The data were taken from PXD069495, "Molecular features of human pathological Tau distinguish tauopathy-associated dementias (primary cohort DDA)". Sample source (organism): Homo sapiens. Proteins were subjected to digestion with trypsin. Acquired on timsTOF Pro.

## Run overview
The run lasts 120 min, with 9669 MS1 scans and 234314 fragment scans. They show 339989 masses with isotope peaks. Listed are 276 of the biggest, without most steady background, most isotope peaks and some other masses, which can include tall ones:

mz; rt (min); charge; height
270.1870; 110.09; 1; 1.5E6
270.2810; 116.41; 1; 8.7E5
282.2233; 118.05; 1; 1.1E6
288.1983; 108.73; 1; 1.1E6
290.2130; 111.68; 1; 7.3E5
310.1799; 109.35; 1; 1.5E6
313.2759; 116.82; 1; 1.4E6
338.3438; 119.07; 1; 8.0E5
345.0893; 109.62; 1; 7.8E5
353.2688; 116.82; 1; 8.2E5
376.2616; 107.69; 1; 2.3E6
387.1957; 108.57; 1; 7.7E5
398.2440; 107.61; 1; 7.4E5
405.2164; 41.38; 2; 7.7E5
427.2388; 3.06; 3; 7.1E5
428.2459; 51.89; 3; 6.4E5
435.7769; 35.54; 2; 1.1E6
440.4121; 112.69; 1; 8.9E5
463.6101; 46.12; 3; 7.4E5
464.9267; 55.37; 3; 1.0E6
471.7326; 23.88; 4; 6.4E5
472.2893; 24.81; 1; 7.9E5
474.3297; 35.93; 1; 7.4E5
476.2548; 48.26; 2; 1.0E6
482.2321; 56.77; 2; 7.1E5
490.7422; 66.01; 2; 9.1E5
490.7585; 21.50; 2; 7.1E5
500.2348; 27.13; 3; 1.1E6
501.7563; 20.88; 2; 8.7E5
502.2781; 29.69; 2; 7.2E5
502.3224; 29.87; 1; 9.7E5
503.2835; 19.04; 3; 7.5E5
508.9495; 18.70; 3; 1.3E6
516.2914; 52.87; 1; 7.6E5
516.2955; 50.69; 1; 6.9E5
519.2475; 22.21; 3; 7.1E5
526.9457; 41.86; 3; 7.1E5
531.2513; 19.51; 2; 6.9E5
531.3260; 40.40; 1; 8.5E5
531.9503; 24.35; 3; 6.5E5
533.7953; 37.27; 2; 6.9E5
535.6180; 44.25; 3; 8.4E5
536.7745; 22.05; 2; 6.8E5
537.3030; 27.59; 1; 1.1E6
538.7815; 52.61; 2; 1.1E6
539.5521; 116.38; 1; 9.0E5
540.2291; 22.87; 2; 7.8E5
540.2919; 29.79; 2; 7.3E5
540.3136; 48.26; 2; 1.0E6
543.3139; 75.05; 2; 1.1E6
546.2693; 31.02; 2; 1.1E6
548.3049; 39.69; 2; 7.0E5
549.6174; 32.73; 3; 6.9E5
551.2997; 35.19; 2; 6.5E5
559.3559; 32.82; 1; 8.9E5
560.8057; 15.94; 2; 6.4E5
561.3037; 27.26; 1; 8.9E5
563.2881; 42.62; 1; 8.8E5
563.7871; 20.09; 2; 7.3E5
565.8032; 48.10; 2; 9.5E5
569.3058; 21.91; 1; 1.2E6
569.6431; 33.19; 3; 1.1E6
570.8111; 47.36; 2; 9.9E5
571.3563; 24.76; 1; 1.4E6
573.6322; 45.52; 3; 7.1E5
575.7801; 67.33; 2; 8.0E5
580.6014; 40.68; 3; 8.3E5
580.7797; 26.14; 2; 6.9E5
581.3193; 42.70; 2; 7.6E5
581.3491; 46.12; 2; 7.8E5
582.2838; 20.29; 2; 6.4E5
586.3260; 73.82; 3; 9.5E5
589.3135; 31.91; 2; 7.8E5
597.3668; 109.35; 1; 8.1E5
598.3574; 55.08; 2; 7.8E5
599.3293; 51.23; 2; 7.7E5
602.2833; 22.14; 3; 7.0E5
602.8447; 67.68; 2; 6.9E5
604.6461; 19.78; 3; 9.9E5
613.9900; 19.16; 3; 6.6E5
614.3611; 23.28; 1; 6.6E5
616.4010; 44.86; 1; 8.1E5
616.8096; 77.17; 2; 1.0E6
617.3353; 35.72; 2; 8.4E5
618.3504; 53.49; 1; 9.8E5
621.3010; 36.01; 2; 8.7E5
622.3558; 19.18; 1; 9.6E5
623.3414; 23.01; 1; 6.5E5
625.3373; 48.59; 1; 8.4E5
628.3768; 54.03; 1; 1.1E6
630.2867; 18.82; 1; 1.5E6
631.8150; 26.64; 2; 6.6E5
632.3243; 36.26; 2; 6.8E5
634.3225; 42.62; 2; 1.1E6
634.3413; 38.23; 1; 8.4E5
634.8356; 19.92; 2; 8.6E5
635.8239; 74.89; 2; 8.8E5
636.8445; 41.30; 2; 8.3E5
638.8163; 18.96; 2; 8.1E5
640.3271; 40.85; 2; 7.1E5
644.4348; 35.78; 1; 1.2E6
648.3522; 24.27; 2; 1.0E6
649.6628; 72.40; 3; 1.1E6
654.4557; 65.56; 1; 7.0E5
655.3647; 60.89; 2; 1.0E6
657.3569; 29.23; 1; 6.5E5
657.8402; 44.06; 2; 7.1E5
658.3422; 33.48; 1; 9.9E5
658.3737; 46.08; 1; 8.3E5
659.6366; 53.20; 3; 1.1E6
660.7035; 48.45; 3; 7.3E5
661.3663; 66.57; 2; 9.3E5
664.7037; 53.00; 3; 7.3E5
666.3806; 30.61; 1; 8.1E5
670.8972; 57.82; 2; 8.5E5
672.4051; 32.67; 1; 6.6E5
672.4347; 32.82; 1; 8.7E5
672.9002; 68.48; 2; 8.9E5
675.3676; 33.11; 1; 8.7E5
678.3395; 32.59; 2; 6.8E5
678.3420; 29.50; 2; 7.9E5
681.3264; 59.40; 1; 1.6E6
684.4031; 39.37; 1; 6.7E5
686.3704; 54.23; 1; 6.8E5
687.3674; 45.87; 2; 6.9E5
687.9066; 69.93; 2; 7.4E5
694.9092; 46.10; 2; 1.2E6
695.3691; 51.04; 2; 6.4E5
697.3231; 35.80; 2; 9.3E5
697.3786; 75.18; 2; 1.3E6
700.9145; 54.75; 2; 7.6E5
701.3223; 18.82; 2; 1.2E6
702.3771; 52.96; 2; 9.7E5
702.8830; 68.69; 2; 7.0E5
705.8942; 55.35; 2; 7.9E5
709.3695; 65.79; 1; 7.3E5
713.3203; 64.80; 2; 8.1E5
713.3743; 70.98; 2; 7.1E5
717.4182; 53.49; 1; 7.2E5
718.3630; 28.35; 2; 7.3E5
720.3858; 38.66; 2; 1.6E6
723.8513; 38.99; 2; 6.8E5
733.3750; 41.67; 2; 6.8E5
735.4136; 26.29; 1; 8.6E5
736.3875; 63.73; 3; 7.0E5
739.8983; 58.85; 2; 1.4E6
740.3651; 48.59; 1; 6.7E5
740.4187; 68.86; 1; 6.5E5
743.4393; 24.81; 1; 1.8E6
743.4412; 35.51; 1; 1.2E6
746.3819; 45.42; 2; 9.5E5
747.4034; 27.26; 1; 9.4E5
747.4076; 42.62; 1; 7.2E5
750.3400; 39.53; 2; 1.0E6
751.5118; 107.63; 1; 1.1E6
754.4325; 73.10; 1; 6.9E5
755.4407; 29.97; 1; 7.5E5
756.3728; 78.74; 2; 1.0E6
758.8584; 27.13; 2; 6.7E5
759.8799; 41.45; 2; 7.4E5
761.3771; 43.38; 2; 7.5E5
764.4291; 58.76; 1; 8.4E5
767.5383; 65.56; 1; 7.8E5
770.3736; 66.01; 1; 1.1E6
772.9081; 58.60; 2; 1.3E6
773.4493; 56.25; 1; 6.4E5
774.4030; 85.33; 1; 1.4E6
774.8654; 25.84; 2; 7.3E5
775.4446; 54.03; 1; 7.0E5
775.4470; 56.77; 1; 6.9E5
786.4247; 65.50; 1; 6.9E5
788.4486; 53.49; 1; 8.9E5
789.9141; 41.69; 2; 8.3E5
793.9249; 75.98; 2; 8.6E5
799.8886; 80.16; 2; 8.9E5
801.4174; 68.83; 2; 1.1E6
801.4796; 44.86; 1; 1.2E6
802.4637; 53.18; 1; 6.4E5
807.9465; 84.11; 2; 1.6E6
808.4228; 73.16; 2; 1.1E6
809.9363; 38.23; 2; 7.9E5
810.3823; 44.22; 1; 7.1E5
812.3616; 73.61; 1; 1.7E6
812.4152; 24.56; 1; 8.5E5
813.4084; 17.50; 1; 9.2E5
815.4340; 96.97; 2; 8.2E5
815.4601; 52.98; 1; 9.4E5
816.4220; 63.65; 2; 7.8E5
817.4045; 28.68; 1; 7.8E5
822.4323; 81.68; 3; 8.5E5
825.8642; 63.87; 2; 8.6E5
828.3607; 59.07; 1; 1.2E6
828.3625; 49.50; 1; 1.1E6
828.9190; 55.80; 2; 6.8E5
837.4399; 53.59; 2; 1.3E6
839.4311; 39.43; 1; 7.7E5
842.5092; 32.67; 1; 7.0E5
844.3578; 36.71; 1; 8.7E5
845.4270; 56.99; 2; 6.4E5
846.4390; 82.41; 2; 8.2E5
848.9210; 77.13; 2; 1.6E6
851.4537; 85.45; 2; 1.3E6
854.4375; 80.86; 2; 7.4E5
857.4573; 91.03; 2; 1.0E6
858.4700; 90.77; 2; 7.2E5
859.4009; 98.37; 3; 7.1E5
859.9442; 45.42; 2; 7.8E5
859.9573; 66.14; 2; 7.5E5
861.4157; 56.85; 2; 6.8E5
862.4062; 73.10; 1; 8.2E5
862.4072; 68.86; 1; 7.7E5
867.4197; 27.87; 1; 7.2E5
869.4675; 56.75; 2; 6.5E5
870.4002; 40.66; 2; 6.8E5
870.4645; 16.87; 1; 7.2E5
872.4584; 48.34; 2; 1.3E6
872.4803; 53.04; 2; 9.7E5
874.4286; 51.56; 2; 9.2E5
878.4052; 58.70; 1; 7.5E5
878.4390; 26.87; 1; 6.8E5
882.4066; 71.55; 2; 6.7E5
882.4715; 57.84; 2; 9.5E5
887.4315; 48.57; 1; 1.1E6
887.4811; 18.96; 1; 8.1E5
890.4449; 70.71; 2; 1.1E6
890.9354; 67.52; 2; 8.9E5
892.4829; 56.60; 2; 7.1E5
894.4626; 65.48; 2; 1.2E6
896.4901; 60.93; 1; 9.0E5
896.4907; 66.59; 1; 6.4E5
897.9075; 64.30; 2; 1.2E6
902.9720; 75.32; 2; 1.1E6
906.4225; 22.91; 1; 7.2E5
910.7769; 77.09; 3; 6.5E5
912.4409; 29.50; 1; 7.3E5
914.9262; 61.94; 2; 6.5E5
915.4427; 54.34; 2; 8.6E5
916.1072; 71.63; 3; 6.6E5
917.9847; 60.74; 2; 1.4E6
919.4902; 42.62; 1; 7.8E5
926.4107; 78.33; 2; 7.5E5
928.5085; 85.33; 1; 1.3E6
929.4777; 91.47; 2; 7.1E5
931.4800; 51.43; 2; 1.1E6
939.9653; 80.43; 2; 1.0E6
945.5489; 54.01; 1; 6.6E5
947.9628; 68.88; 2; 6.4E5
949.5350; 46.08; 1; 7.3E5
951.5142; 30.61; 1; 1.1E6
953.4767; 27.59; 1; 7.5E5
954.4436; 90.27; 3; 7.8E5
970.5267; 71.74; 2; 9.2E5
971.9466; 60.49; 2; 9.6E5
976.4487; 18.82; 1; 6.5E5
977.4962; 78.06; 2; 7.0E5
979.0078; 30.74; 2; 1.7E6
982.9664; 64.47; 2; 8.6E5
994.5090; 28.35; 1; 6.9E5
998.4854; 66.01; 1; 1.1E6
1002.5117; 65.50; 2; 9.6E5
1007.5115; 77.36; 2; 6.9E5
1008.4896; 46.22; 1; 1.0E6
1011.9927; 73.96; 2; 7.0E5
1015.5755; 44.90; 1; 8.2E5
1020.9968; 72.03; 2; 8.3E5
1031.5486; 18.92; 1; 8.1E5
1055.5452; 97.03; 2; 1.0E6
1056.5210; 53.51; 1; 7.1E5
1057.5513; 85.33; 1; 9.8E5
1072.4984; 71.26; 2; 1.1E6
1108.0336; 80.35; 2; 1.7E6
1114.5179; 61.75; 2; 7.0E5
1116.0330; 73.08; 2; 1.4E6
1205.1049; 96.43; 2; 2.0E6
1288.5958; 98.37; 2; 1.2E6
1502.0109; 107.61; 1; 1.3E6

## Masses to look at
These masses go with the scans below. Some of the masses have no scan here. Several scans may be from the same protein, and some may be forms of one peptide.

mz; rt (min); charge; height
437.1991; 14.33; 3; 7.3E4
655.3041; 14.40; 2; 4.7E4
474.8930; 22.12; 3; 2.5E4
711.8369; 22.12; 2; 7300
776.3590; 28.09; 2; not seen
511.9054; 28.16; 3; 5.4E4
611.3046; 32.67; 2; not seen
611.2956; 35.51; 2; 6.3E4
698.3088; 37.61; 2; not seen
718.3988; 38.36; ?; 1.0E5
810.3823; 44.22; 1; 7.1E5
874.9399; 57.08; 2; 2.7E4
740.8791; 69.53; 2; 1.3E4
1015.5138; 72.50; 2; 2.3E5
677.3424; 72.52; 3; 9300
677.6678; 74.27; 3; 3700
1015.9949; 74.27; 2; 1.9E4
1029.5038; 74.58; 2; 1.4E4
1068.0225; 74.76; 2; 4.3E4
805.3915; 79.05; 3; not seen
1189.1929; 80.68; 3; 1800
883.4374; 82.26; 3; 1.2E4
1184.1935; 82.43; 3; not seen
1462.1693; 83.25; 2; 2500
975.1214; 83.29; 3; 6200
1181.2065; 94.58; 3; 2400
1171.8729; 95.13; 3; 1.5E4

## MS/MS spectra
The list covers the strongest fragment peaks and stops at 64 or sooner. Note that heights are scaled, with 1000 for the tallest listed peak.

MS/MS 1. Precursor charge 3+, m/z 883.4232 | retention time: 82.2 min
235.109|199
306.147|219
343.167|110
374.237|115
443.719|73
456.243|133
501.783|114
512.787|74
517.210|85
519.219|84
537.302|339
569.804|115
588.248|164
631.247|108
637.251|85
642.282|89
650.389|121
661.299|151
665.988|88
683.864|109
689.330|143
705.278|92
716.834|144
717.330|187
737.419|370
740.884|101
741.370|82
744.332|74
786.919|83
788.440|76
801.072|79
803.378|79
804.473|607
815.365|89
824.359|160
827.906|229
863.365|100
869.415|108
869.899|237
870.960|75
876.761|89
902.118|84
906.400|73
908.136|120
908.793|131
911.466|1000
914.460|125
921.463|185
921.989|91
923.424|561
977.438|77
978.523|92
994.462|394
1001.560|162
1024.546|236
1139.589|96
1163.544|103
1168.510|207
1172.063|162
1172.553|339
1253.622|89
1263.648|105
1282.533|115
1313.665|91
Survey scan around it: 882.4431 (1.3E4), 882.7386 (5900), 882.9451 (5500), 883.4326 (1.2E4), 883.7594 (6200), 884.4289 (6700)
Annotation:
y3 +NLK	374.237
y4 +Y	537.302
y5 +I	650.389
y6 +S	737.419
y7 +C(pam)	911.466
y7^2+	456.243
y8 +I	1024.546
y8^2+	512.787
y9^2+ +N	569.804
y10 +D	1253.622
y11^2+ +L	683.864
y13^2+ +GG	740.884
y14^2+ +C(pam)	827.906
y21^2+	1172.063
b2 +AY	235.109
b3 +A	306.147
b7	661.299
b8 +Y	824.359
b9 +V	923.424
b10 +A	994.462
b11 +C(pam)	1168.510
b13 +GG	1282.533
y21-NH3^2+	1163.544
b9-NH3	906.400
b10-NH3	977.438
internal DNIC(pam)	517.210
internal PSGNY	519.219
Candidates, best first:
- AYAPSGNYVAC(pam)GGLDNIC(pam)SIYNLK 0.99
From: Guanine nucleotide-binding protein G(I)/G(S)/G(T) subunit beta-1 (GNB1, P62873) (or a close relative)

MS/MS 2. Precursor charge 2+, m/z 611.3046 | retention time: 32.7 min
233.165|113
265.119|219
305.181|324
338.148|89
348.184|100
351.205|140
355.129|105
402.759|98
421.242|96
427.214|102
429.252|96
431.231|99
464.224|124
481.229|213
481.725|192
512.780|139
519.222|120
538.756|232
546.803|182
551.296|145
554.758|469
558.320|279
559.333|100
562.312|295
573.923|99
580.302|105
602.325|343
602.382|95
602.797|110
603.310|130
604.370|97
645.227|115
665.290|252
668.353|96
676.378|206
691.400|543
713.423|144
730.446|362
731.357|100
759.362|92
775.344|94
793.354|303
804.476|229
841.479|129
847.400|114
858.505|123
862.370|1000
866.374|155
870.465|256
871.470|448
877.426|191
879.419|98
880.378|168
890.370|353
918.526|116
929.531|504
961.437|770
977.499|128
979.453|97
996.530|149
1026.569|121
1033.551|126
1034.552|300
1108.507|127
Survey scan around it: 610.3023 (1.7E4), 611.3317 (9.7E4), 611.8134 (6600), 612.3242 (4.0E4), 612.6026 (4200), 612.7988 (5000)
Annotation: no ion series assigned
Candidates, best first: unknown

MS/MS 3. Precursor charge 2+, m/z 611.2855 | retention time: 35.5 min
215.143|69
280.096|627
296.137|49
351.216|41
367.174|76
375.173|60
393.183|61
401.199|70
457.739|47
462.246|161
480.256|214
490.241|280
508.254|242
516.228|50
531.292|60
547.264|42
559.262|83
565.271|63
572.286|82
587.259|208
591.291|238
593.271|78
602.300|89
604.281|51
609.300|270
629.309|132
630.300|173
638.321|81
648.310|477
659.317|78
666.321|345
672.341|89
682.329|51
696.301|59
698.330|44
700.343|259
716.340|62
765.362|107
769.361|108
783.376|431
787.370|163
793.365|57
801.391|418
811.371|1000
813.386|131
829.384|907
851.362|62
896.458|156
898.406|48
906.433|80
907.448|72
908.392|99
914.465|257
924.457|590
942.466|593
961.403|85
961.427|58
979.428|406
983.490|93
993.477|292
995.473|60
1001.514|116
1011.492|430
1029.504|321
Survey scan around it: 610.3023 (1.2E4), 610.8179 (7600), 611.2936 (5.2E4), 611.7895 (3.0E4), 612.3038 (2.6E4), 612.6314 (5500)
Annotation:
y2 +SC(pam)	280.096
y3 +L	393.183
y7	851.362
y8 +G	908.392
y9 +A	979.428
b5	508.254
b6 +T	609.300
b7 +G	666.321
b8 +Y	829.384
b9 +L	942.466
b10 +S	1029.504
y3-H2O	375.173
y6-H2O	696.301
y9-H2O	961.427
b5-H2O	490.241
b6-H2O	591.291
b7-H2O	648.310
b8-H2O	811.371
b9-H2O	924.457
b10-H2O	1011.492
a2	215.143
a5	480.256
a8	801.391
internal GHT	296.137
internal AGHT	367.174
Candidates, best first:
- ELAGHTGYLSC(pam) 0.99
From: Guanine nucleotide-binding protein G(I)/G(S)/G(T) subunit beta-1 (GNB1, P62873)

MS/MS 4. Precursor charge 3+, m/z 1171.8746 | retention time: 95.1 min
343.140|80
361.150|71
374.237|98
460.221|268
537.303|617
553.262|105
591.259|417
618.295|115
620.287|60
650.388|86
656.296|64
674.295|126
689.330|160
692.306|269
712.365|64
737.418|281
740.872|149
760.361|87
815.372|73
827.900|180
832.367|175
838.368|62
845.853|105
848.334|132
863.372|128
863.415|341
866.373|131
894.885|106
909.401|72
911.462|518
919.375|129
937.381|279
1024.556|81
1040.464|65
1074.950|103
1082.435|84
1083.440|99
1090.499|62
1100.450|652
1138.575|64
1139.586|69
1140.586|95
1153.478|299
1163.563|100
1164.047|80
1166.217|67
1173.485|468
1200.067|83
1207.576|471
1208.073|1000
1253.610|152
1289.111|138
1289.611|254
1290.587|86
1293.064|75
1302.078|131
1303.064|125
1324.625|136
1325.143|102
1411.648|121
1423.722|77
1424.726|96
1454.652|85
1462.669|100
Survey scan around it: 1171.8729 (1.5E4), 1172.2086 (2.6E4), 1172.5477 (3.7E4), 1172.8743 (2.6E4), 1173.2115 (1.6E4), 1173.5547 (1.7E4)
Relative to scan 1, this peptide measures about 865.35 Da heavier. Shared peaks include that scan's y4, y5, y6, y7, y8, y10, y13^2+ and y14^2+. Moved by the same mass: that scan's b2 to 1100.450 (b9 here).
Annotation:
y3 +NLK	374.237
y4 +Y	537.303
y5 +I	650.388
y6 +S	737.418
y7 +C(pam)	911.462
y8 +I	1024.556
y10 +DN	1253.610
y12 +GL	1423.722
y12^2+	712.365
y13^2+ +G	740.872
y14^2+ +C(pam)	827.900
y15^2+ +A	863.415
y22^2+	1207.576
y23^2+ +Y	1289.111
y24^2+ +A	1324.625
y25^2+ +C(pam)	1411.648
b3 +SSW	361.150
b4 +V	460.221
b5 +M	591.259
b6 +T	692.306
b8 +C(pam)A	937.381
b9 +Y	1100.450
b3-H2O	343.140
b6-H2O	674.295
b7-H2O	848.334
b8-H2O	919.375
b9-H2O	1082.435
b10-H2O	1153.478
b9-H2O M+1	1083.440
y22^2+ M+1	1208.073
y23^2+ M+1	1289.611
y12 M+1	1424.726
Candidates, best first:
- SSWVMTC(pam)AYAPSGNYVAC(pam)GGLDNIC(pam)SIYNLK 0.99
From: Guanine nucleotide-binding protein G(I)/G(S)/G(T) subunit beta-1 (GNB1, P62873) (or a close relative)

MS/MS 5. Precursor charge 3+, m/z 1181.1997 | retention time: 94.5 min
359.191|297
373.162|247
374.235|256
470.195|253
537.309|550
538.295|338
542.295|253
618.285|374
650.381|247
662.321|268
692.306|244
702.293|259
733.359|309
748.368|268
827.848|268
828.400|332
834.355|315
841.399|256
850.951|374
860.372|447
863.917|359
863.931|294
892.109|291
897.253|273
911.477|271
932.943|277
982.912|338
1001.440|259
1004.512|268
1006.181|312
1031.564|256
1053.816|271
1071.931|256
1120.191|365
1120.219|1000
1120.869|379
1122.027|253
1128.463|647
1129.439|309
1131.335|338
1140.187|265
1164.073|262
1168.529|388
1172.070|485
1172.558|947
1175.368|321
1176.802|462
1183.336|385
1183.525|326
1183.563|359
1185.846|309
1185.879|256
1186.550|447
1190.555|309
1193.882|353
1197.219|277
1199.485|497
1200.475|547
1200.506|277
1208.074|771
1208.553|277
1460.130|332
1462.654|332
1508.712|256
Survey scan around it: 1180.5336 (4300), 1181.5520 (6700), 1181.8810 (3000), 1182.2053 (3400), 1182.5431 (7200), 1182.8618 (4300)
Annotation: no ion series assigned
Candidates, best first: no reliable match

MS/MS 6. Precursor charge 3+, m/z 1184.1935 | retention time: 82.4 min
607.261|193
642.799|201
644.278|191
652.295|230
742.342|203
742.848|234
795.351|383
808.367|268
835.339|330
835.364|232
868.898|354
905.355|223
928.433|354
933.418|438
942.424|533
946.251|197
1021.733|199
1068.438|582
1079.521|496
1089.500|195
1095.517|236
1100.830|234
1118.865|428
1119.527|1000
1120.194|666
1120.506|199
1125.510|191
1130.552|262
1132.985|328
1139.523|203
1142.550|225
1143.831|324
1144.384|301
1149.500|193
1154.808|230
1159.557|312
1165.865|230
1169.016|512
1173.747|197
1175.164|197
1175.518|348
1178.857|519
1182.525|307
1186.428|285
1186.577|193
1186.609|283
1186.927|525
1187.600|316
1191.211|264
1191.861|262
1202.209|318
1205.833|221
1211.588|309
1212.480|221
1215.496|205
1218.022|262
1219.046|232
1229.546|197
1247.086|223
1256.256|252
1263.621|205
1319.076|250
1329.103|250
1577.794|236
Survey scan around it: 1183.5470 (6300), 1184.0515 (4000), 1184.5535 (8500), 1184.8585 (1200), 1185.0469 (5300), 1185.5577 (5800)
Annotation: no ion series assigned
Candidates, best first: unassigned

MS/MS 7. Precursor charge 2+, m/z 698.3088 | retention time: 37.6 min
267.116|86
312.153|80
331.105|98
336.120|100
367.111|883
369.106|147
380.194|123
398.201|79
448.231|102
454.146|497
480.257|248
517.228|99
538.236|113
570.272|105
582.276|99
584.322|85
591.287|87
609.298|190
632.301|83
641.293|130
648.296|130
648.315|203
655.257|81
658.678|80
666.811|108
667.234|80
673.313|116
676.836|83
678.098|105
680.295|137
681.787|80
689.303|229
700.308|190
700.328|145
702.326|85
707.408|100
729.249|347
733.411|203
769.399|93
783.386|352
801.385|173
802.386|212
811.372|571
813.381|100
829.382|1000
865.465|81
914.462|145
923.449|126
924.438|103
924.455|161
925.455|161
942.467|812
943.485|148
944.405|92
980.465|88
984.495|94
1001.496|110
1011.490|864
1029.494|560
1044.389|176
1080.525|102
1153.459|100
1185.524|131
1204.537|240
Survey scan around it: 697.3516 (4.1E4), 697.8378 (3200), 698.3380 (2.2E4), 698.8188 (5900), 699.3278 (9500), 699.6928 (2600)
Compared with scan 3, the neutral mass is about 174.05 Da heavier. Shared peaks include scan 3's b6, b8, b9 and b10. Moved by the same mass: scan 3's y2 to 454.146 (y3 here), y9 to 1153.459 (y10 here).
Annotation:
y2 +C(pam)C(pam)	367.111
y3 +S	454.146
y10	1153.459
b6	609.298
b8 +GY	829.382
b9 +L	942.467
b10 +S	1029.494
b6-H2O	591.287
b7-H2O	648.315
b8-H2O	811.372
b9-H2O	924.455
b10-H2O	1011.490
b11-H2O	1185.524
a8	801.385
prec-H2O^2+	689.303
internal YLSC(pam)	538.236
b9-H2O M+1	925.455
Candidates, best first:
- ELAGHTGYLSC(pam)C(pam) 0.90
From: Guanine nucleotide-binding protein G(I)/G(S)/G(T) subunit beta-1 (GNB1, P62873)

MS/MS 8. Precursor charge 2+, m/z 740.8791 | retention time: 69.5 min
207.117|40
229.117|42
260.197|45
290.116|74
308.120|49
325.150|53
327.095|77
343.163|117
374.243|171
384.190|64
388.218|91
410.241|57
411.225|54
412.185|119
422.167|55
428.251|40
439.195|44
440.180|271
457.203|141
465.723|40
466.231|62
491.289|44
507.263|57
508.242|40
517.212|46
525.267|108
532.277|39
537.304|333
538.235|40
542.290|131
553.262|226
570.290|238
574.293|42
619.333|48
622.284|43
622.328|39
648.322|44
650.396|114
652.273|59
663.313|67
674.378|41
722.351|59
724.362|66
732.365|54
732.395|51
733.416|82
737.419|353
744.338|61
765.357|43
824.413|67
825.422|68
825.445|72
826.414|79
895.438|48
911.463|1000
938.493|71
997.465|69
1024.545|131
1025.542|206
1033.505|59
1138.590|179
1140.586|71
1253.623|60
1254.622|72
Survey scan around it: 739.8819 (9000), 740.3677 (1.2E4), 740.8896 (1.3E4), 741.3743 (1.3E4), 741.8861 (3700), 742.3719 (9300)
Relative to scan 1, this peptide measures about 1167.50 Da lighter. Shared peaks include scan 1's y3, y4, y5, y6, y7, y8 and y10.
Annotation:
y2 +LK	260.197
y3 +N	374.243
y4 +Y	537.304
y5 +I	650.396
y6 +S	737.419
y7 +C(pam)	911.463
y8 +I	1024.545
y9 +N	1138.590
y10 +D	1253.623
b4	343.163
b5 +N	457.203
b6 +I	570.290
b7 +C(pam)	744.338
b4-H2O	325.150
b5-H2O	439.195
b5-NH3	440.180
b6-NH3	553.262
prec-NH3^2+	732.365
internal LD	229.117
internal DNIC(pam)	517.212
internal C(pam)SIY	538.235
y10 M+1	1254.622
Candidates, best first:
- GGLDNIC(pam)SIYNLK 0.99
From: Guanine nucleotide-binding protein G(I)/G(S)/G(T) subunit beta-1 (GNB1, P62873) (or a close relative)

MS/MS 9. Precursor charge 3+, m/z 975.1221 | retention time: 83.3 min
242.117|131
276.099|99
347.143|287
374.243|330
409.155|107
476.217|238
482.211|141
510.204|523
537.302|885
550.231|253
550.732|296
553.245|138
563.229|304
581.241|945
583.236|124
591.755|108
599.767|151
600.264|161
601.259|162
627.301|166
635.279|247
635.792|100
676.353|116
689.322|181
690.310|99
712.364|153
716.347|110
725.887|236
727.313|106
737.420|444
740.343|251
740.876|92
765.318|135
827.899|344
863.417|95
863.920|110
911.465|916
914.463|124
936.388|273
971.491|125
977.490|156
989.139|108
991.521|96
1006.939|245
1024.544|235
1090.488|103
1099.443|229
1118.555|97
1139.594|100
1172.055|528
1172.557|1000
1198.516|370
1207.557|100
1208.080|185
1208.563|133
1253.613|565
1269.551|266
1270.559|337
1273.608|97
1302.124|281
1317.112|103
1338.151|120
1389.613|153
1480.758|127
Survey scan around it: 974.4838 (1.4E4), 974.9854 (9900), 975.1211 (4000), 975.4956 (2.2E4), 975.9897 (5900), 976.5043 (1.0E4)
Compared with scan 1, the neutral mass is about 275.10 Da heavier. Recurring here: that scan's y4, y6, y7, y8, y10, y13^2+, y14^2+ and y21^2+. Shifted by that mass: scan 1's b2 to 510.204 (b4 here), b3 to 581.241 (b5 here), b7 to 936.388 (b9 here), b8 to 1099.443 (b10 here), b9 to 1198.516 (b11 here).
Annotation:
y3 +NLK	374.243
y4 +Y	537.302
y6 +SI	737.420
y7 +C(pam)	911.465
y8 +I	1024.544
y10 +DN	1253.613
y12^2+ +GL	712.364
y13 +G	1480.758
y13^2+	740.876
y14^2+ +C(pam)	827.899
y15^2+ +A	863.417
y21^2+	1172.055
y22^2+ +A	1207.557
b2 +TC(pam)	276.099
b3 +A	347.143
b4 +Y	510.204
b5 +A	581.241
b7 +PS	765.318
b9 +GN	936.388
b10 +Y	1099.443
b11 +V	1198.516
b12 +A	1269.551
b5-H2O	563.229
a5	553.245
internal C(pam)AY	409.155
y15^2+ M+1	863.920
y21^2+ M+1	1172.557
b12 M+1	1270.559
Candidates, best first:
- TC(pam)AYAPSGNYVAC(pam)GGLDNIC(pam)SIYNLK 0.99
From: Guanine nucleotide-binding protein G(I)/G(S)/G(T) subunit beta-1 (GNB1, P62873) (or a close relative)

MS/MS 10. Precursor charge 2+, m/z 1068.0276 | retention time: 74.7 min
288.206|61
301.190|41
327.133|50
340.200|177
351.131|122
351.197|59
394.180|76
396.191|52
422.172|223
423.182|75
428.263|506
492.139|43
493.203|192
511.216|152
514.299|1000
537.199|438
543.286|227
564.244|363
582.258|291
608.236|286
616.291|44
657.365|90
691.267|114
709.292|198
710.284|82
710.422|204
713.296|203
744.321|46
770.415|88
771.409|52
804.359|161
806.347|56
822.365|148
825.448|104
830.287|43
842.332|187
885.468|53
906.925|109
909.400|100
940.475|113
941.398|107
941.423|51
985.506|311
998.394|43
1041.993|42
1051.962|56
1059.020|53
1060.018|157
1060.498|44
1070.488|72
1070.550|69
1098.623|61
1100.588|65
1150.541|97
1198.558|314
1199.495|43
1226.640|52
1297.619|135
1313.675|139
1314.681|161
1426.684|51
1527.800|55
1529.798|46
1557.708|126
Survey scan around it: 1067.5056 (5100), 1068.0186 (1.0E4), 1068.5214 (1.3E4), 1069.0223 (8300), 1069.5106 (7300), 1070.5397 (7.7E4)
Annotation:
y4	428.263
y5 +D	543.286
y7 +NI	770.415
y9 +TN	985.506
y11 +QI	1226.640
y12 +S	1313.675
y14 +TL	1527.800
b3 +KAC(triox)	351.131
b4 +A	422.172
b5 +D	537.199
b6 +A	608.236
b7 +T	709.292
b8 +L	822.365
b9 +S	909.400
b11 +QI	1150.541
b7-H2O	691.267
b8-H2O	804.359
prec-H2O^2+	1059.020
y12 M+1	1314.681
Candidates, best first:
- KAC(triox)ADATLSQITNNIDPVGR 0.70
From: Guanine nucleotide-binding protein G(I)/G(S)/G(T) subunit beta-1 (GNB1, P62873), if the peptide is right

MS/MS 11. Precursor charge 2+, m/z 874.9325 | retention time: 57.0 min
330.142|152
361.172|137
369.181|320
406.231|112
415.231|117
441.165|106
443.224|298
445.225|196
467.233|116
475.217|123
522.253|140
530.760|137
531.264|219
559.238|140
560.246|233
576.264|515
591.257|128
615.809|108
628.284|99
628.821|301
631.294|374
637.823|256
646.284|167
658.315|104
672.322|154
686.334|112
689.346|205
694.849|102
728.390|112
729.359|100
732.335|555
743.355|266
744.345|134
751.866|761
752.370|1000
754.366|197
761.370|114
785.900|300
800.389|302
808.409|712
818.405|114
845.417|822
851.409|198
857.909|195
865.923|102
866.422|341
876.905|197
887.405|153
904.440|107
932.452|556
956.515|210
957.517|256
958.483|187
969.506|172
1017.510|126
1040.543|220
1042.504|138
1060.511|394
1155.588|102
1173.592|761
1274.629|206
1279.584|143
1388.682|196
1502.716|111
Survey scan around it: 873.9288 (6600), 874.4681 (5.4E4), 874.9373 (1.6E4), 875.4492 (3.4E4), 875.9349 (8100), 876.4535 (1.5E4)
Annotation:
y3 +NID	361.172
y4 +N	475.217
y5 +T	576.264
y6 +I	689.346
y8 +SQ	904.440
y9 +L	1017.510
b4	445.225
b5 +D	560.246
b6 +A	631.294
b7 +T	732.335
b8 +L	845.417
b9 +S	932.452
b10 +Q	1060.511
b10^2+	530.760
b11 +I	1173.592
b12 +T	1274.629
b12^2+	637.823
b13 +N	1388.682
b13^2+	694.849
b14 +N	1502.716
b14^2+	751.866
b15^2+ +I	808.409
y5-NH3	559.238
y6-NH3	672.322
y7-NH3	800.389
y8-NH3	887.405
b10-H2O	1042.504
b10-NH3^2+	522.253
b11-H2O	1155.588
b12-H2O^2+	628.821
b13-NH3^2+	686.334
b14-NH3^2+	743.355
prec-H2O^2+	865.923
prec-NH3^2+	866.422
internal TNN	330.142
internal ITNN	443.224
b14^2+ M+1	752.370
Candidates, best first:
- KAC(pam)ADATLSQITNNID 0.99
From: Guanine nucleotide-binding protein G(I)/G(S)/G(T) subunit beta-1 (GNB1, P62873)

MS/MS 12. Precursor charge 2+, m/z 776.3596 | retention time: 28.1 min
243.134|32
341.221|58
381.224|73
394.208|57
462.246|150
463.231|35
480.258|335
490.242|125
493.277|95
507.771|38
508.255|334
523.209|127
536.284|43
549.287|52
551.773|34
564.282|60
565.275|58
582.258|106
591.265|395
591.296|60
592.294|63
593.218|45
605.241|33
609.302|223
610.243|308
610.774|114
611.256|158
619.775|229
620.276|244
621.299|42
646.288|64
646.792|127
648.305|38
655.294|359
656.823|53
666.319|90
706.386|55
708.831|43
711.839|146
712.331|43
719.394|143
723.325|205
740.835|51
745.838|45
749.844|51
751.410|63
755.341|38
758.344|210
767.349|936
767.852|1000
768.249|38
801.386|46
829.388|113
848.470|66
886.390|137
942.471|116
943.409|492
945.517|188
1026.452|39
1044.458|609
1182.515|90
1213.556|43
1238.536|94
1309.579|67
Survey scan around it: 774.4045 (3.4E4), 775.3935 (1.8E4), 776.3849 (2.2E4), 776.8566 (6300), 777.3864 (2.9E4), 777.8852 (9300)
Against scan 7, the neutral mass is about 156.10 Da heavier. The peaks in common include scan 7's b6, b8 and b9. Shifted by that mass: scan 7's y2 to 523.209 (y3 here), y3 to 610.243 (y4 here), y10 to 1309.579 (y11 here).
Annotation:
y3 +C(pam)C(pam)R	523.209
y4 +S	610.243
y5 +L	723.325
y6 +Y	886.390
y7 +G	943.409
y8 +T	1044.458
y9^2+ +H	591.265
y10 +G	1238.536
y10^2+	619.775
y11 +A	1309.579
y11^2+	655.294
y12^2+ +L	711.839
b2 +EL	243.134
b5 +AGH	508.255
b6 +T	609.302
b7 +G	666.319
b8 +Y	829.388
b9 +L	942.471
y4-NH3	593.218
y8-H2O	1026.452
y9-H2O^2+	582.258
y10-H2O^2+	610.774
y10-NH3^2+	611.256
y11-H2O^2+	646.288
b5-H2O	490.242
b6-H2O	591.296
b7-H2O	648.305
a5	480.258
a8	801.386
prec-H2O^2+	767.349
prec-NH3^2+	767.852
y10^2+ M+1	620.276
Candidates, best first:
- ELAGHTGYLSC(pam)C(pam)R 0.99
From: Guanine nucleotide-binding protein G(I)/G(S)/G(T) subunit beta-1 (GNB1, P62873)

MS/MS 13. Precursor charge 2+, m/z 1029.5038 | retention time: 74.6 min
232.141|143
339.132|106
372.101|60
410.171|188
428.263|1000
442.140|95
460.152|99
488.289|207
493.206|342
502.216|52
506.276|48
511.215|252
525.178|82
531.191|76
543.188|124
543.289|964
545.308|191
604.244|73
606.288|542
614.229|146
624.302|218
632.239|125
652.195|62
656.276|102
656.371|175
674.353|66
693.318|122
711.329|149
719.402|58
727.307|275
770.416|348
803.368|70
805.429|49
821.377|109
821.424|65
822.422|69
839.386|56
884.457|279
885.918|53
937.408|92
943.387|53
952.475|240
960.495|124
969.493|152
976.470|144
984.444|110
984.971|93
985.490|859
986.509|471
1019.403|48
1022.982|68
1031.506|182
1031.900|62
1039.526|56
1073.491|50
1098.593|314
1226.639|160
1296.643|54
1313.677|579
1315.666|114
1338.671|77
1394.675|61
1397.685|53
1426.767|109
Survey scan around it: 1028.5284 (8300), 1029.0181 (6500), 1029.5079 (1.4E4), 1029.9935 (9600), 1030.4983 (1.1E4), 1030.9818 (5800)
Annotation:
y2 +GR	232.141
y4 +PV	428.263
y5 +D	543.289
y6 +I	656.371
y7 +N	770.416
y8 +N	884.457
y9 +T	985.490
y10 +I	1098.593
y11 +Q	1226.639
y12 +S	1313.677
y13 +L	1426.767
b4	460.152
b5 +A	531.191
b6 +T	632.239
b10	1073.491
y12-NH3	1296.643
b4-H2O	442.140
b6-H2O	614.229
b7-H2O	727.307
b9-NH3	943.387
a6	604.244
Candidates, best first:
- (fo)-AC(pam)ADATLSQITNNIDPVGR 0.65
From: Guanine nucleotide-binding protein G(I)/G(S)/G(T) subunit beta-1 (GNB1, P62873), if the peptide is right

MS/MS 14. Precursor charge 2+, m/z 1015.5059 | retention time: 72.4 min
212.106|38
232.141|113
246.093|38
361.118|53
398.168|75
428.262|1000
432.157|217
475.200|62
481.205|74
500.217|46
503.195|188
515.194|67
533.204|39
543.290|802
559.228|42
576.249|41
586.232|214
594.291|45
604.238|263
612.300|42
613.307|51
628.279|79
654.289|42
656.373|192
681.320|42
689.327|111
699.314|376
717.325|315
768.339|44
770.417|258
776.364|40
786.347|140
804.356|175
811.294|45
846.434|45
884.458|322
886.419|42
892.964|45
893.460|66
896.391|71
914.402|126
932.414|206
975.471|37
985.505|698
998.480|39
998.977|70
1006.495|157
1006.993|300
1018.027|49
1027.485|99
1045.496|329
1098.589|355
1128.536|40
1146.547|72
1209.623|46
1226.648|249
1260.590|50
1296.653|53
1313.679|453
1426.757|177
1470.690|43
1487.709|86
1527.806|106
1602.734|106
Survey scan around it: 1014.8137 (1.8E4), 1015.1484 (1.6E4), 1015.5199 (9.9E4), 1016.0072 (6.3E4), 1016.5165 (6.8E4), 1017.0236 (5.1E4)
Annotation:
y2 +GR	232.141
y4 +PV	428.262
y5 +D	543.290
y6 +I	656.373
y7 +N	770.417
y8 +N	884.458
y9 +T	985.505
y10 +I	1098.589
y11 +Q	1226.648
y12 +S	1313.679
y13 +L	1426.757
y14 +T	1527.806
y17^2+ +ADA	892.964
b2 +AC(pam)	246.093
b4 +AD	432.157
b5 +A	503.195
b6 +T	604.238
b7 +L	717.325
b8 +S	804.356
b9 +Q	932.414
b10 +I	1045.496
b11 +T	1146.547
b12 +N	1260.590
b14 +NI	1487.709
b15 +D	1602.734
y11-NH3	1209.623
y12-NH3	1296.653
b6-H2O	586.232
b7-H2O	699.314
b8-H2O	786.347
b9-H2O	914.402
b10-H2O	1027.485
b11-H2O	1128.536
b14-NH3	1470.690
a5	475.200
a6	576.249
a7	689.327
a8	776.364
prec-H2O^2+	1006.495
prec-NH3^2+	1006.993
internal C(pam)AD	361.118
y17^2+ M+1	893.460
Candidates, best first:
- AC(pam)ADATLSQITNNIDPVGR 0.98
From: Guanine nucleotide-binding protein G(I)/G(S)/G(T) subunit beta-1 (GNB1, P62873)

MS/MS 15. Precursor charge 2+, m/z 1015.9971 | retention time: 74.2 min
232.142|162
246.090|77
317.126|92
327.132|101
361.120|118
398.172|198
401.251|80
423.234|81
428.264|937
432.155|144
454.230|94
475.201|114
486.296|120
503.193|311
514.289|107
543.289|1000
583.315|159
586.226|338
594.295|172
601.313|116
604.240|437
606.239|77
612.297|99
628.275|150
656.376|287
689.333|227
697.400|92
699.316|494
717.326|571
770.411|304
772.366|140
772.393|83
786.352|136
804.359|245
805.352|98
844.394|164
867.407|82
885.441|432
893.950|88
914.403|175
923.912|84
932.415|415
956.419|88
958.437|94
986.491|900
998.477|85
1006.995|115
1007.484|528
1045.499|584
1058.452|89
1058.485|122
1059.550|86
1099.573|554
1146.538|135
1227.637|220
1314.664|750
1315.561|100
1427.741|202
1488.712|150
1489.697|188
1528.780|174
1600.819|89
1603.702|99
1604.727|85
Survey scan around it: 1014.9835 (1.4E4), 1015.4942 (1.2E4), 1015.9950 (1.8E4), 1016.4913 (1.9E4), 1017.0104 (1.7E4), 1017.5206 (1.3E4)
Against scan 14, the neutral mass is about 0.98 Da heavier. Recurring here: scan 14's b9, b10, b11, y2, y4, y5, y6 and y7. Shifted by that mass: scan 14's b14 to 1488.712, b15 to 1603.702, y8 to 885.441, y9 to 986.491, y10 to 1099.573.
Annotation:
y2 +GR	232.142
y4 +PV	428.264
y5 +D	543.289
y6 +I	656.376
y7 +N	770.411
y8 +N(deam)	885.441
y9 +T	986.491
y10 +I	1099.573
y11 +Q	1227.637
y12 +S	1314.664
y13 +L	1427.741
y14 +T	1528.780
b2 +AC(pam)	246.090
b3 +A	317.126
b4 +D	432.155
b5 +A	503.193
b6 +T	604.240
b7 +L	717.326
b8 +S	804.359
b9 +Q	932.415
b10 +I	1045.499
b11 +T	1146.538
b14 +N(deam)NI	1488.712
b15 +D	1603.702
b6-H2O	586.226
b7-H2O	699.316
b8-H2O	786.352
b9-H2O	914.403
a5	475.201
a7	689.333
prec-H2O^2+	1006.995
prec-NH3^2+	1007.484
internal C(pam)AD	361.120
Candidates, best first:
- AC(pam)ADATLSQITN(deam)NIDPVGR 0.90
- AC(pam)ADATLSQITNN(deam)IDPVGR 0.05
The peaks do not settle the modification site.
From: Guanine nucleotide-binding protein G(I)/G(S)/G(T) subunit beta-1 (GNB1, P62873)

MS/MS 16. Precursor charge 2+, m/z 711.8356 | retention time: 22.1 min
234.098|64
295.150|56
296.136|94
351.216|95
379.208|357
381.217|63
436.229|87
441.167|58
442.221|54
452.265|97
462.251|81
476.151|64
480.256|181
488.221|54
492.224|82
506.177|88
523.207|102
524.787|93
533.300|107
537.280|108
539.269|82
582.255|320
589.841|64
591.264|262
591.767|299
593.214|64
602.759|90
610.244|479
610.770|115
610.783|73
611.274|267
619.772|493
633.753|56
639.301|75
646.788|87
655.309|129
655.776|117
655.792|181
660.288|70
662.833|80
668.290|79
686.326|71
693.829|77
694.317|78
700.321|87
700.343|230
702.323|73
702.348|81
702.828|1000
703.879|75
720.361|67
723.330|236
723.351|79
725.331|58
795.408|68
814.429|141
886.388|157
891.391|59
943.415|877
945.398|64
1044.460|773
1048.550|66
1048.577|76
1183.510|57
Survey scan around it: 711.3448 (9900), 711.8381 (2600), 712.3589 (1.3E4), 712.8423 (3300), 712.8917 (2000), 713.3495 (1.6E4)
Relative to scan 12, the neutral mass is about 129.05 Da lighter. The peaks in common include that scan's y3, y4, y5, y6, y7, y8, y9^2+ and y10^2+. Moved by the same mass: scan 12's b5 to 379.208 (b4 here), b6 to 480.256 (b5 here), b7 to 537.280 (b6 here), b8 to 700.343 (b7 here).
Annotation:
y3 +C(pam)C(pam)R	523.207
y4 +S	610.244
y5 +L	723.330
y6 +Y	886.388
y7 +G	943.415
y8 +T	1044.460
y9^2+ +H	591.264
y10^2+ +G	619.772
b4	379.208
b5 +T	480.256
b6 +G	537.280
b7 +Y	700.343
y3-NH3	506.177
y4-NH3	593.214
y9-H2O^2+	582.255
y10-H2O^2+	610.770
y11-NH3^2+	646.788
b5-H2O	462.251
b8-H2O	795.408
a4	351.216
a5	452.265
prec-H2O^2+	702.828
internal GHT	296.136
y9^2+ M+1	591.767
Candidates, best first:
- LAGHTGYLSC(pam)C(pam)R 0.99
From: Guanine nucleotide-binding protein G(I)/G(S)/G(T) subunit beta-1 (GNB1, P62873)

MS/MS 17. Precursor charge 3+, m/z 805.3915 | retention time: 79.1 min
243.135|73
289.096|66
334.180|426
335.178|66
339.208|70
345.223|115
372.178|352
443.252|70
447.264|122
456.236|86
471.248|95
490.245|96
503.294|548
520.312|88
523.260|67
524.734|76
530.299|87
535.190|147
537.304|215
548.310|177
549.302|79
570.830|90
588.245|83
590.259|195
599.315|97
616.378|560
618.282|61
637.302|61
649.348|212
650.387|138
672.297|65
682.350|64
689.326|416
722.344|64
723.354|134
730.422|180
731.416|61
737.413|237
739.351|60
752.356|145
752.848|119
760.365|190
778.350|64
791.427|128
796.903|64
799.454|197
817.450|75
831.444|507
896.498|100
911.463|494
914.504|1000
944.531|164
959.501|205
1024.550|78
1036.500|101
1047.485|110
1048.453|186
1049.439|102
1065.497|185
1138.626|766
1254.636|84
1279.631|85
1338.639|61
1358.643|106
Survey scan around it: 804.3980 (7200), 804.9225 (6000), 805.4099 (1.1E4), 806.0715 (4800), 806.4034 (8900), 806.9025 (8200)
Compared with scan 1, the neutral mass is about 234.10 Da lighter. The peaks in common include scan 1's y4, y5, y6, y7, y7^2+ and y8. Moved by the same mass: that scan's b8 to 590.259 (b6 here), b9 to 689.326 (b7 here), b10 to 760.365 (b8 here), b13 to 1048.453 (b11 here).
Annotation:
y4	537.304
y5 +I	650.387
y6 +S	737.413
y7 +C(pam)	911.463
y7^2+	456.236
y8 +I	1024.550
b6	590.259
b7 +V	689.326
b8 +A	760.365
b11 +C(pam)GG	1048.453
b7-NH3	672.297
internal C(pam)GG	289.096
Candidates, best first:
- APSGNYVAC(pam)GGLDNIC(pam)SIYNLK 0.90
From: Guanine nucleotide-binding protein G(I)/G(S)/G(T) subunit beta-1 (GNB1, P62873) (or a close relative)

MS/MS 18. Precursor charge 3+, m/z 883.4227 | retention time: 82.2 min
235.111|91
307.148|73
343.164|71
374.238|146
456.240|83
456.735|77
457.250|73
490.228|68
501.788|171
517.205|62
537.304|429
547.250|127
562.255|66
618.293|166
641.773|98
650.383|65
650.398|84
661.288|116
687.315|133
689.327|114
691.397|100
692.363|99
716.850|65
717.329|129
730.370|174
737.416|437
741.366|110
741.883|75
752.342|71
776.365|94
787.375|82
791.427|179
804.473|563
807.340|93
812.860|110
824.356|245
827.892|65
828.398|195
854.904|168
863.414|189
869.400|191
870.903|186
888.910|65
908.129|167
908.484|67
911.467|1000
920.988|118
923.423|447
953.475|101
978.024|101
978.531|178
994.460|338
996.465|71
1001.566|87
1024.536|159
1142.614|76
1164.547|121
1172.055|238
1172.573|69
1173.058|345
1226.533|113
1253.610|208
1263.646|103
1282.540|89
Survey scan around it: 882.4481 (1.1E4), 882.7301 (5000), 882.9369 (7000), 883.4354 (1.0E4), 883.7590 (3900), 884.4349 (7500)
The same precursor as scan 1 and at about the same time. The peaks in common include scan 1's y5, y6, y7, y7^2+, y8, y10, y14^2+ and y21^2+.
Annotation:
y3 +NLK	374.238
y4 +Y	537.304
y5 +I	650.383
y6 +S	737.416
y7 +C(pam)	911.467
y7^2+	456.240
y8 +I	1024.536
y10 +DN	1253.610
y14^2+	827.892
y15^2+ +A	863.414
y21^2+	1172.055
b2 +AY	235.111
b5 +APS	490.228
b6 +G	547.250
b7 +N	661.288
b8 +Y	824.356
b9 +V	923.423
b10 +A	994.460
b13 +C(pam)GG	1282.540
y15-NH3^2+	854.904
b8-NH3	807.340
internal DNIC(pam)	517.205
Candidates, best first:
- AYAPSGNYVAC(pam)GGLDNIC(pam)SIYNLK 0.99
From: Guanine nucleotide-binding protein G(I)/G(S)/G(T) subunit beta-1 (GNB1, P62873) (or a close relative)

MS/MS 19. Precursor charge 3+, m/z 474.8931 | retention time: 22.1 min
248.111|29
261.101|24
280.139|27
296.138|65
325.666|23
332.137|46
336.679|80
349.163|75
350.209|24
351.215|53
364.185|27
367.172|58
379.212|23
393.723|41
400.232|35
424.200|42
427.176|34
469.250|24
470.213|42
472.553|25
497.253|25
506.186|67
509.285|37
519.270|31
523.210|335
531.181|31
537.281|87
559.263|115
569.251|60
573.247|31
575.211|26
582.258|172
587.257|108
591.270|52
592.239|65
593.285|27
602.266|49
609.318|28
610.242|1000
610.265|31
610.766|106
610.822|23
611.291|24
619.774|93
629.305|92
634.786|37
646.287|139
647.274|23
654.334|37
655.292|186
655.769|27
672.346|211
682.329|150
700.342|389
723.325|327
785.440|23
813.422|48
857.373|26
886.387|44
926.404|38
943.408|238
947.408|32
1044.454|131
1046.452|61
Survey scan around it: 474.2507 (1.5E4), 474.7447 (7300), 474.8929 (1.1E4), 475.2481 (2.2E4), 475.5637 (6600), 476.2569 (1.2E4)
The same neutral mass as scan 16, at another charge and at about the same time. The peaks in common include scan 16's b7, y3, y4, y5, y6, y7, y8 and y10^2+.
Annotation:
y2 +C(pam)R	349.163
y3 +C(pam)	523.210
y4 +S	610.242
y5 +L	723.325
y6 +Y	886.387
y7 +G	943.408
y8 +T	1044.454
y10^2+ +GH	619.774
y11^2+ +A	655.292
b4	379.212
b6 +TG	537.281
b7 +Y	700.342
b8 +L	813.422
y2-NH3	332.137
y3-NH3	506.186
y4-H2O	592.239
y9-H2O^2+	582.258
y10-H2O^2+	610.766
y11-H2O^2+	646.287
b6-H2O	519.270
b7-H2O	682.329
a4	351.215
a6	509.285
a7	672.346
internal YLS	364.185
internal AGHT	367.172
Candidates, best first:
- LAGHTGYLSC(pam)C(pam)R 0.99
From: Guanine nucleotide-binding protein G(I)/G(S)/G(T) subunit beta-1 (GNB1, P62873)

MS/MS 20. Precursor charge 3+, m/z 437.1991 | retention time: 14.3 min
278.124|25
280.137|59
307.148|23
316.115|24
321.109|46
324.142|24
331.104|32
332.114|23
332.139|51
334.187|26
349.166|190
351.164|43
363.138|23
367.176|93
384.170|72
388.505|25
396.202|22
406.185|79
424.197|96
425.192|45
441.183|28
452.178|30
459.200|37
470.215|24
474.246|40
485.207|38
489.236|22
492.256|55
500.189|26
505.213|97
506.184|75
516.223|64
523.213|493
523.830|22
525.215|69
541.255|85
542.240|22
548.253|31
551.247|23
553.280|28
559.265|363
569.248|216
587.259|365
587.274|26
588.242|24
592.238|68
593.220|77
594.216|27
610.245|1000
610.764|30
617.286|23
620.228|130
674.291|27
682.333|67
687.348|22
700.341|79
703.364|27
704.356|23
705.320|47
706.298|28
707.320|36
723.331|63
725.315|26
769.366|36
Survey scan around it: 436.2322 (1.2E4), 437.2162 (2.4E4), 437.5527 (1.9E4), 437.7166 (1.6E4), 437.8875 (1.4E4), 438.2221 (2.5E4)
Compared with scan 16, the neutral mass is about 113.08 Da lighter. The peaks in common include that scan's y3, y4 and y5. Shifted by that mass: scan 16's b5 to 367.176 (b4 here), b6 to 424.197 (b5 here), b7 to 587.259 (b6 here).
Annotation:
y2 +C(pam)R	349.166
y3 +C(pam)	523.213
y4 +S	610.245
y5 +L	723.331
b4	367.176
b5 +G	424.197
b6 +Y	587.259
b7 +L	700.341
y2-NH3	332.139
y3-NH3	506.184
y4-H2O	592.238
y4-NH3	593.220
y5-H2O	705.320
y5-NH3	706.298
b5-H2O	406.185
b6-H2O	569.248
b7-H2O	682.333
b8-H2O	769.366
a5	396.202
a6	559.265
internal HTGY	459.200
Candidates, best first:
- AGHTGYLSC(pam)C(pam)R 0.99
From: Guanine nucleotide-binding protein G(I)/G(S)/G(T) subunit beta-1 (GNB1, P62873)

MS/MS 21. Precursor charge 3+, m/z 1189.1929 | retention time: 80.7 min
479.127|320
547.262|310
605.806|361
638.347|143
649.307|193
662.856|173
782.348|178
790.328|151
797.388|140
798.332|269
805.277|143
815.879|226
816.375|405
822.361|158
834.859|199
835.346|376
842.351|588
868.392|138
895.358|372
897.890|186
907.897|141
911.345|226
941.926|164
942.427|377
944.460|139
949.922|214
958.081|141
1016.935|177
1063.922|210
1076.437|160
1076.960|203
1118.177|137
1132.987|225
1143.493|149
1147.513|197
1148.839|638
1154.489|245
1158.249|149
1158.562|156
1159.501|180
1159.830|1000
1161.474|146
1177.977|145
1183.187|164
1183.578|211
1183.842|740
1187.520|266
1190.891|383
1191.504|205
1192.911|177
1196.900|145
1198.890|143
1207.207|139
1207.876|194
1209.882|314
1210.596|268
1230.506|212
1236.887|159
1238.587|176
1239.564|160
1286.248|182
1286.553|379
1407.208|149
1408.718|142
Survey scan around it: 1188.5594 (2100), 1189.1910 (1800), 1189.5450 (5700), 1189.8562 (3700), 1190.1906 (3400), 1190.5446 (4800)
Annotation: no ion series assigned
Candidates, best first: no confident match

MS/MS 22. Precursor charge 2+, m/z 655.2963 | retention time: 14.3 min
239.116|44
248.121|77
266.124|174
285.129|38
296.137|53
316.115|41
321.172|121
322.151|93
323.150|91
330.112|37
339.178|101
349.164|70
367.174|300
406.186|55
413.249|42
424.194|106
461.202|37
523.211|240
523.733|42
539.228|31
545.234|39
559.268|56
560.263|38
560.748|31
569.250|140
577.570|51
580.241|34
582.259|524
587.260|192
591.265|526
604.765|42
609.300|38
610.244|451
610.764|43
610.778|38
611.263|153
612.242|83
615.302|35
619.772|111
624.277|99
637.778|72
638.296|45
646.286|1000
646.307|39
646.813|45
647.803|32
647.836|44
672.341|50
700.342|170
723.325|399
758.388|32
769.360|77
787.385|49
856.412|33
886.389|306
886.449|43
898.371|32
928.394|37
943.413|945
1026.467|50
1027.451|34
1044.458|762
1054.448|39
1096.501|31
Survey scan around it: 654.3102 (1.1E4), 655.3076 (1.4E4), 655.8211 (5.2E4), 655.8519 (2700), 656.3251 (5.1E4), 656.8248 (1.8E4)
Same neutral mass as scan 20, in a different charge state and at about the same time. Shared peaks include scan 20's b4, b5, b6, b7, y2, y3, y4 and y5.
Annotation:
y2 +C(pam)R	349.164
y3 +C(pam)	523.211
y4 +S	610.244
y5 +L	723.325
y6 +Y	886.389
y7 +G	943.413
y8 +T	1044.458
y9^2+ +H	591.265
y10^2+ +G	619.772
b3 +AGH	266.124
b4 +T	367.174
b5 +G	424.194
b6 +Y	587.260
b7 +L	700.342
y9-H2O^2+	582.259
y10-H2O^2+	610.764
y10-NH3^2+	611.263
b5-H2O	406.186
b6-H2O	569.250
b6-H2O^2+	285.129
b8-H2O	769.360
a4	339.178
prec-H2O^2+	646.286
internal HT	239.116
internal GHT	296.137
Candidates, best first:
- AGHTGYLSC(pam)C(pam)R 0.99
From: Guanine nucleotide-binding protein G(I)/G(S)/G(T) subunit beta-1 (GNB1, P62873)

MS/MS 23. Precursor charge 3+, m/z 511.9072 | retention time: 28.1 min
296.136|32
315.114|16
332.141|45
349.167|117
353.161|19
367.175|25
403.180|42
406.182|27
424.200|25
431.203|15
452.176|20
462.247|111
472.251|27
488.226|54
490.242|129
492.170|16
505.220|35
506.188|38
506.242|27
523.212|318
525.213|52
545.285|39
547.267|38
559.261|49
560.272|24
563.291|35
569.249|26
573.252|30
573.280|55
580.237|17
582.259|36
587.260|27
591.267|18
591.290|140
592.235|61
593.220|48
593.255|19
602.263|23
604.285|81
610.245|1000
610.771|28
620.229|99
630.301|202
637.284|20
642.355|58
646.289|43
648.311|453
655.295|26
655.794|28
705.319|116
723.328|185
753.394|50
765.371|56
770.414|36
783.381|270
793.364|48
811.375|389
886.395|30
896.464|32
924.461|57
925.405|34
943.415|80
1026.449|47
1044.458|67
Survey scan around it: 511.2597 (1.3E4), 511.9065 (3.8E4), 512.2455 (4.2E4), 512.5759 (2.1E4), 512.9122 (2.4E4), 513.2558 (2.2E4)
Annotation: no ion series assigned
Candidates, best first: unknown

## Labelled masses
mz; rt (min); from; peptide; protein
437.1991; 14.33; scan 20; AGHTGYLSC(pam)C(pam)R; GNB1
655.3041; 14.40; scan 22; AGHTGYLSC(pam)C(pam)R; GNB1
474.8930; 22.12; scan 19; LAGHTGYLSC(pam)C(pam)R; GNB1
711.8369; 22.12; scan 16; LAGHTGYLSC(pam)C(pam)R; GNB1
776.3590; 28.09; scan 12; ELAGHTGYLSC(pam)C(pam)R; GNB1
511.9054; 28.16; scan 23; unlabelled; -
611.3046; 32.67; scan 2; unlabelled; -
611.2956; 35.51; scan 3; ELAGHTGYLSC(pam); GNB1
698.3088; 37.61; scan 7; ELAGHTGYLSC(pam)C(pam); GNB1
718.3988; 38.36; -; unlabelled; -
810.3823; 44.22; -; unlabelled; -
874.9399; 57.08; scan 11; KAC(pam)ADATLSQITNNID; GNB1
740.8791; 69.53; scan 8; GGLDNIC(pam)SIYNLK; GNB1 (or a close relative)
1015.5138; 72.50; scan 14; AC(pam)ADATLSQITNNIDPVGR; GNB1
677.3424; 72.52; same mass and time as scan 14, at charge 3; AC(pam)ADATLSQITNNIDPVGR; GNB1
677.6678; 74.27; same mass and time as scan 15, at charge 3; AC(pam)ADATLSQITN(deam)NIDPVGR (site uncertain); GNB1
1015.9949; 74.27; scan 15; AC(pam)ADATLSQITN(deam)NIDPVGR (site uncertain); GNB1
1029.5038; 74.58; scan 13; (fo)-AC(pam)ADATLSQITNNIDPVGR (uncertain); GNB1, if the peptide is right
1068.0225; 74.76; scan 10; KAC(triox)ADATLSQITNNIDPVGR (uncertain); GNB1, if the peptide is right
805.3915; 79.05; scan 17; APSGNYVAC(pam)GGLDNIC(pam)SIYNLK; GNB1 (or a close relative)
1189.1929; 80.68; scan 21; unlabelled; -
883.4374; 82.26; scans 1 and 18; AYAPSGNYVAC(pam)GGLDNIC(pam)SIYNLK; GNB1 (or a close relative)
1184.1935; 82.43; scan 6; unlabelled; -
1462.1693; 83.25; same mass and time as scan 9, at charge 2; TC(pam)AYAPSGNYVAC(pam)GGLDNIC(pam)SIYNLK; GNB1 (or a close relative)
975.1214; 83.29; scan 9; TC(pam)AYAPSGNYVAC(pam)GGLDNIC(pam)SIYNLK; GNB1 (or a close relative)
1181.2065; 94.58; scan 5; unlabelled; -
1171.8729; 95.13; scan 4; SSWVMTC(pam)AYAPSGNYVAC(pam)GGLDNIC(pam)SIYNLK; GNB1 (or a close relative)

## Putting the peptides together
- Scans 1, 3, 4, 7, 8, 9, 11, 12, 14, 15, 16, 17, 18, 19, 20 and 22: 12 peptides of Guanine nucleotide-binding protein G(I)/G(S)/G(T) subunit beta-1 (GNB1, P62873). These scans cover residues 23-42, 97-127 and 138-150 of its 340 residues. 5 of the peptides could also come from a close relative. Scans 10 and 13 may belong here too.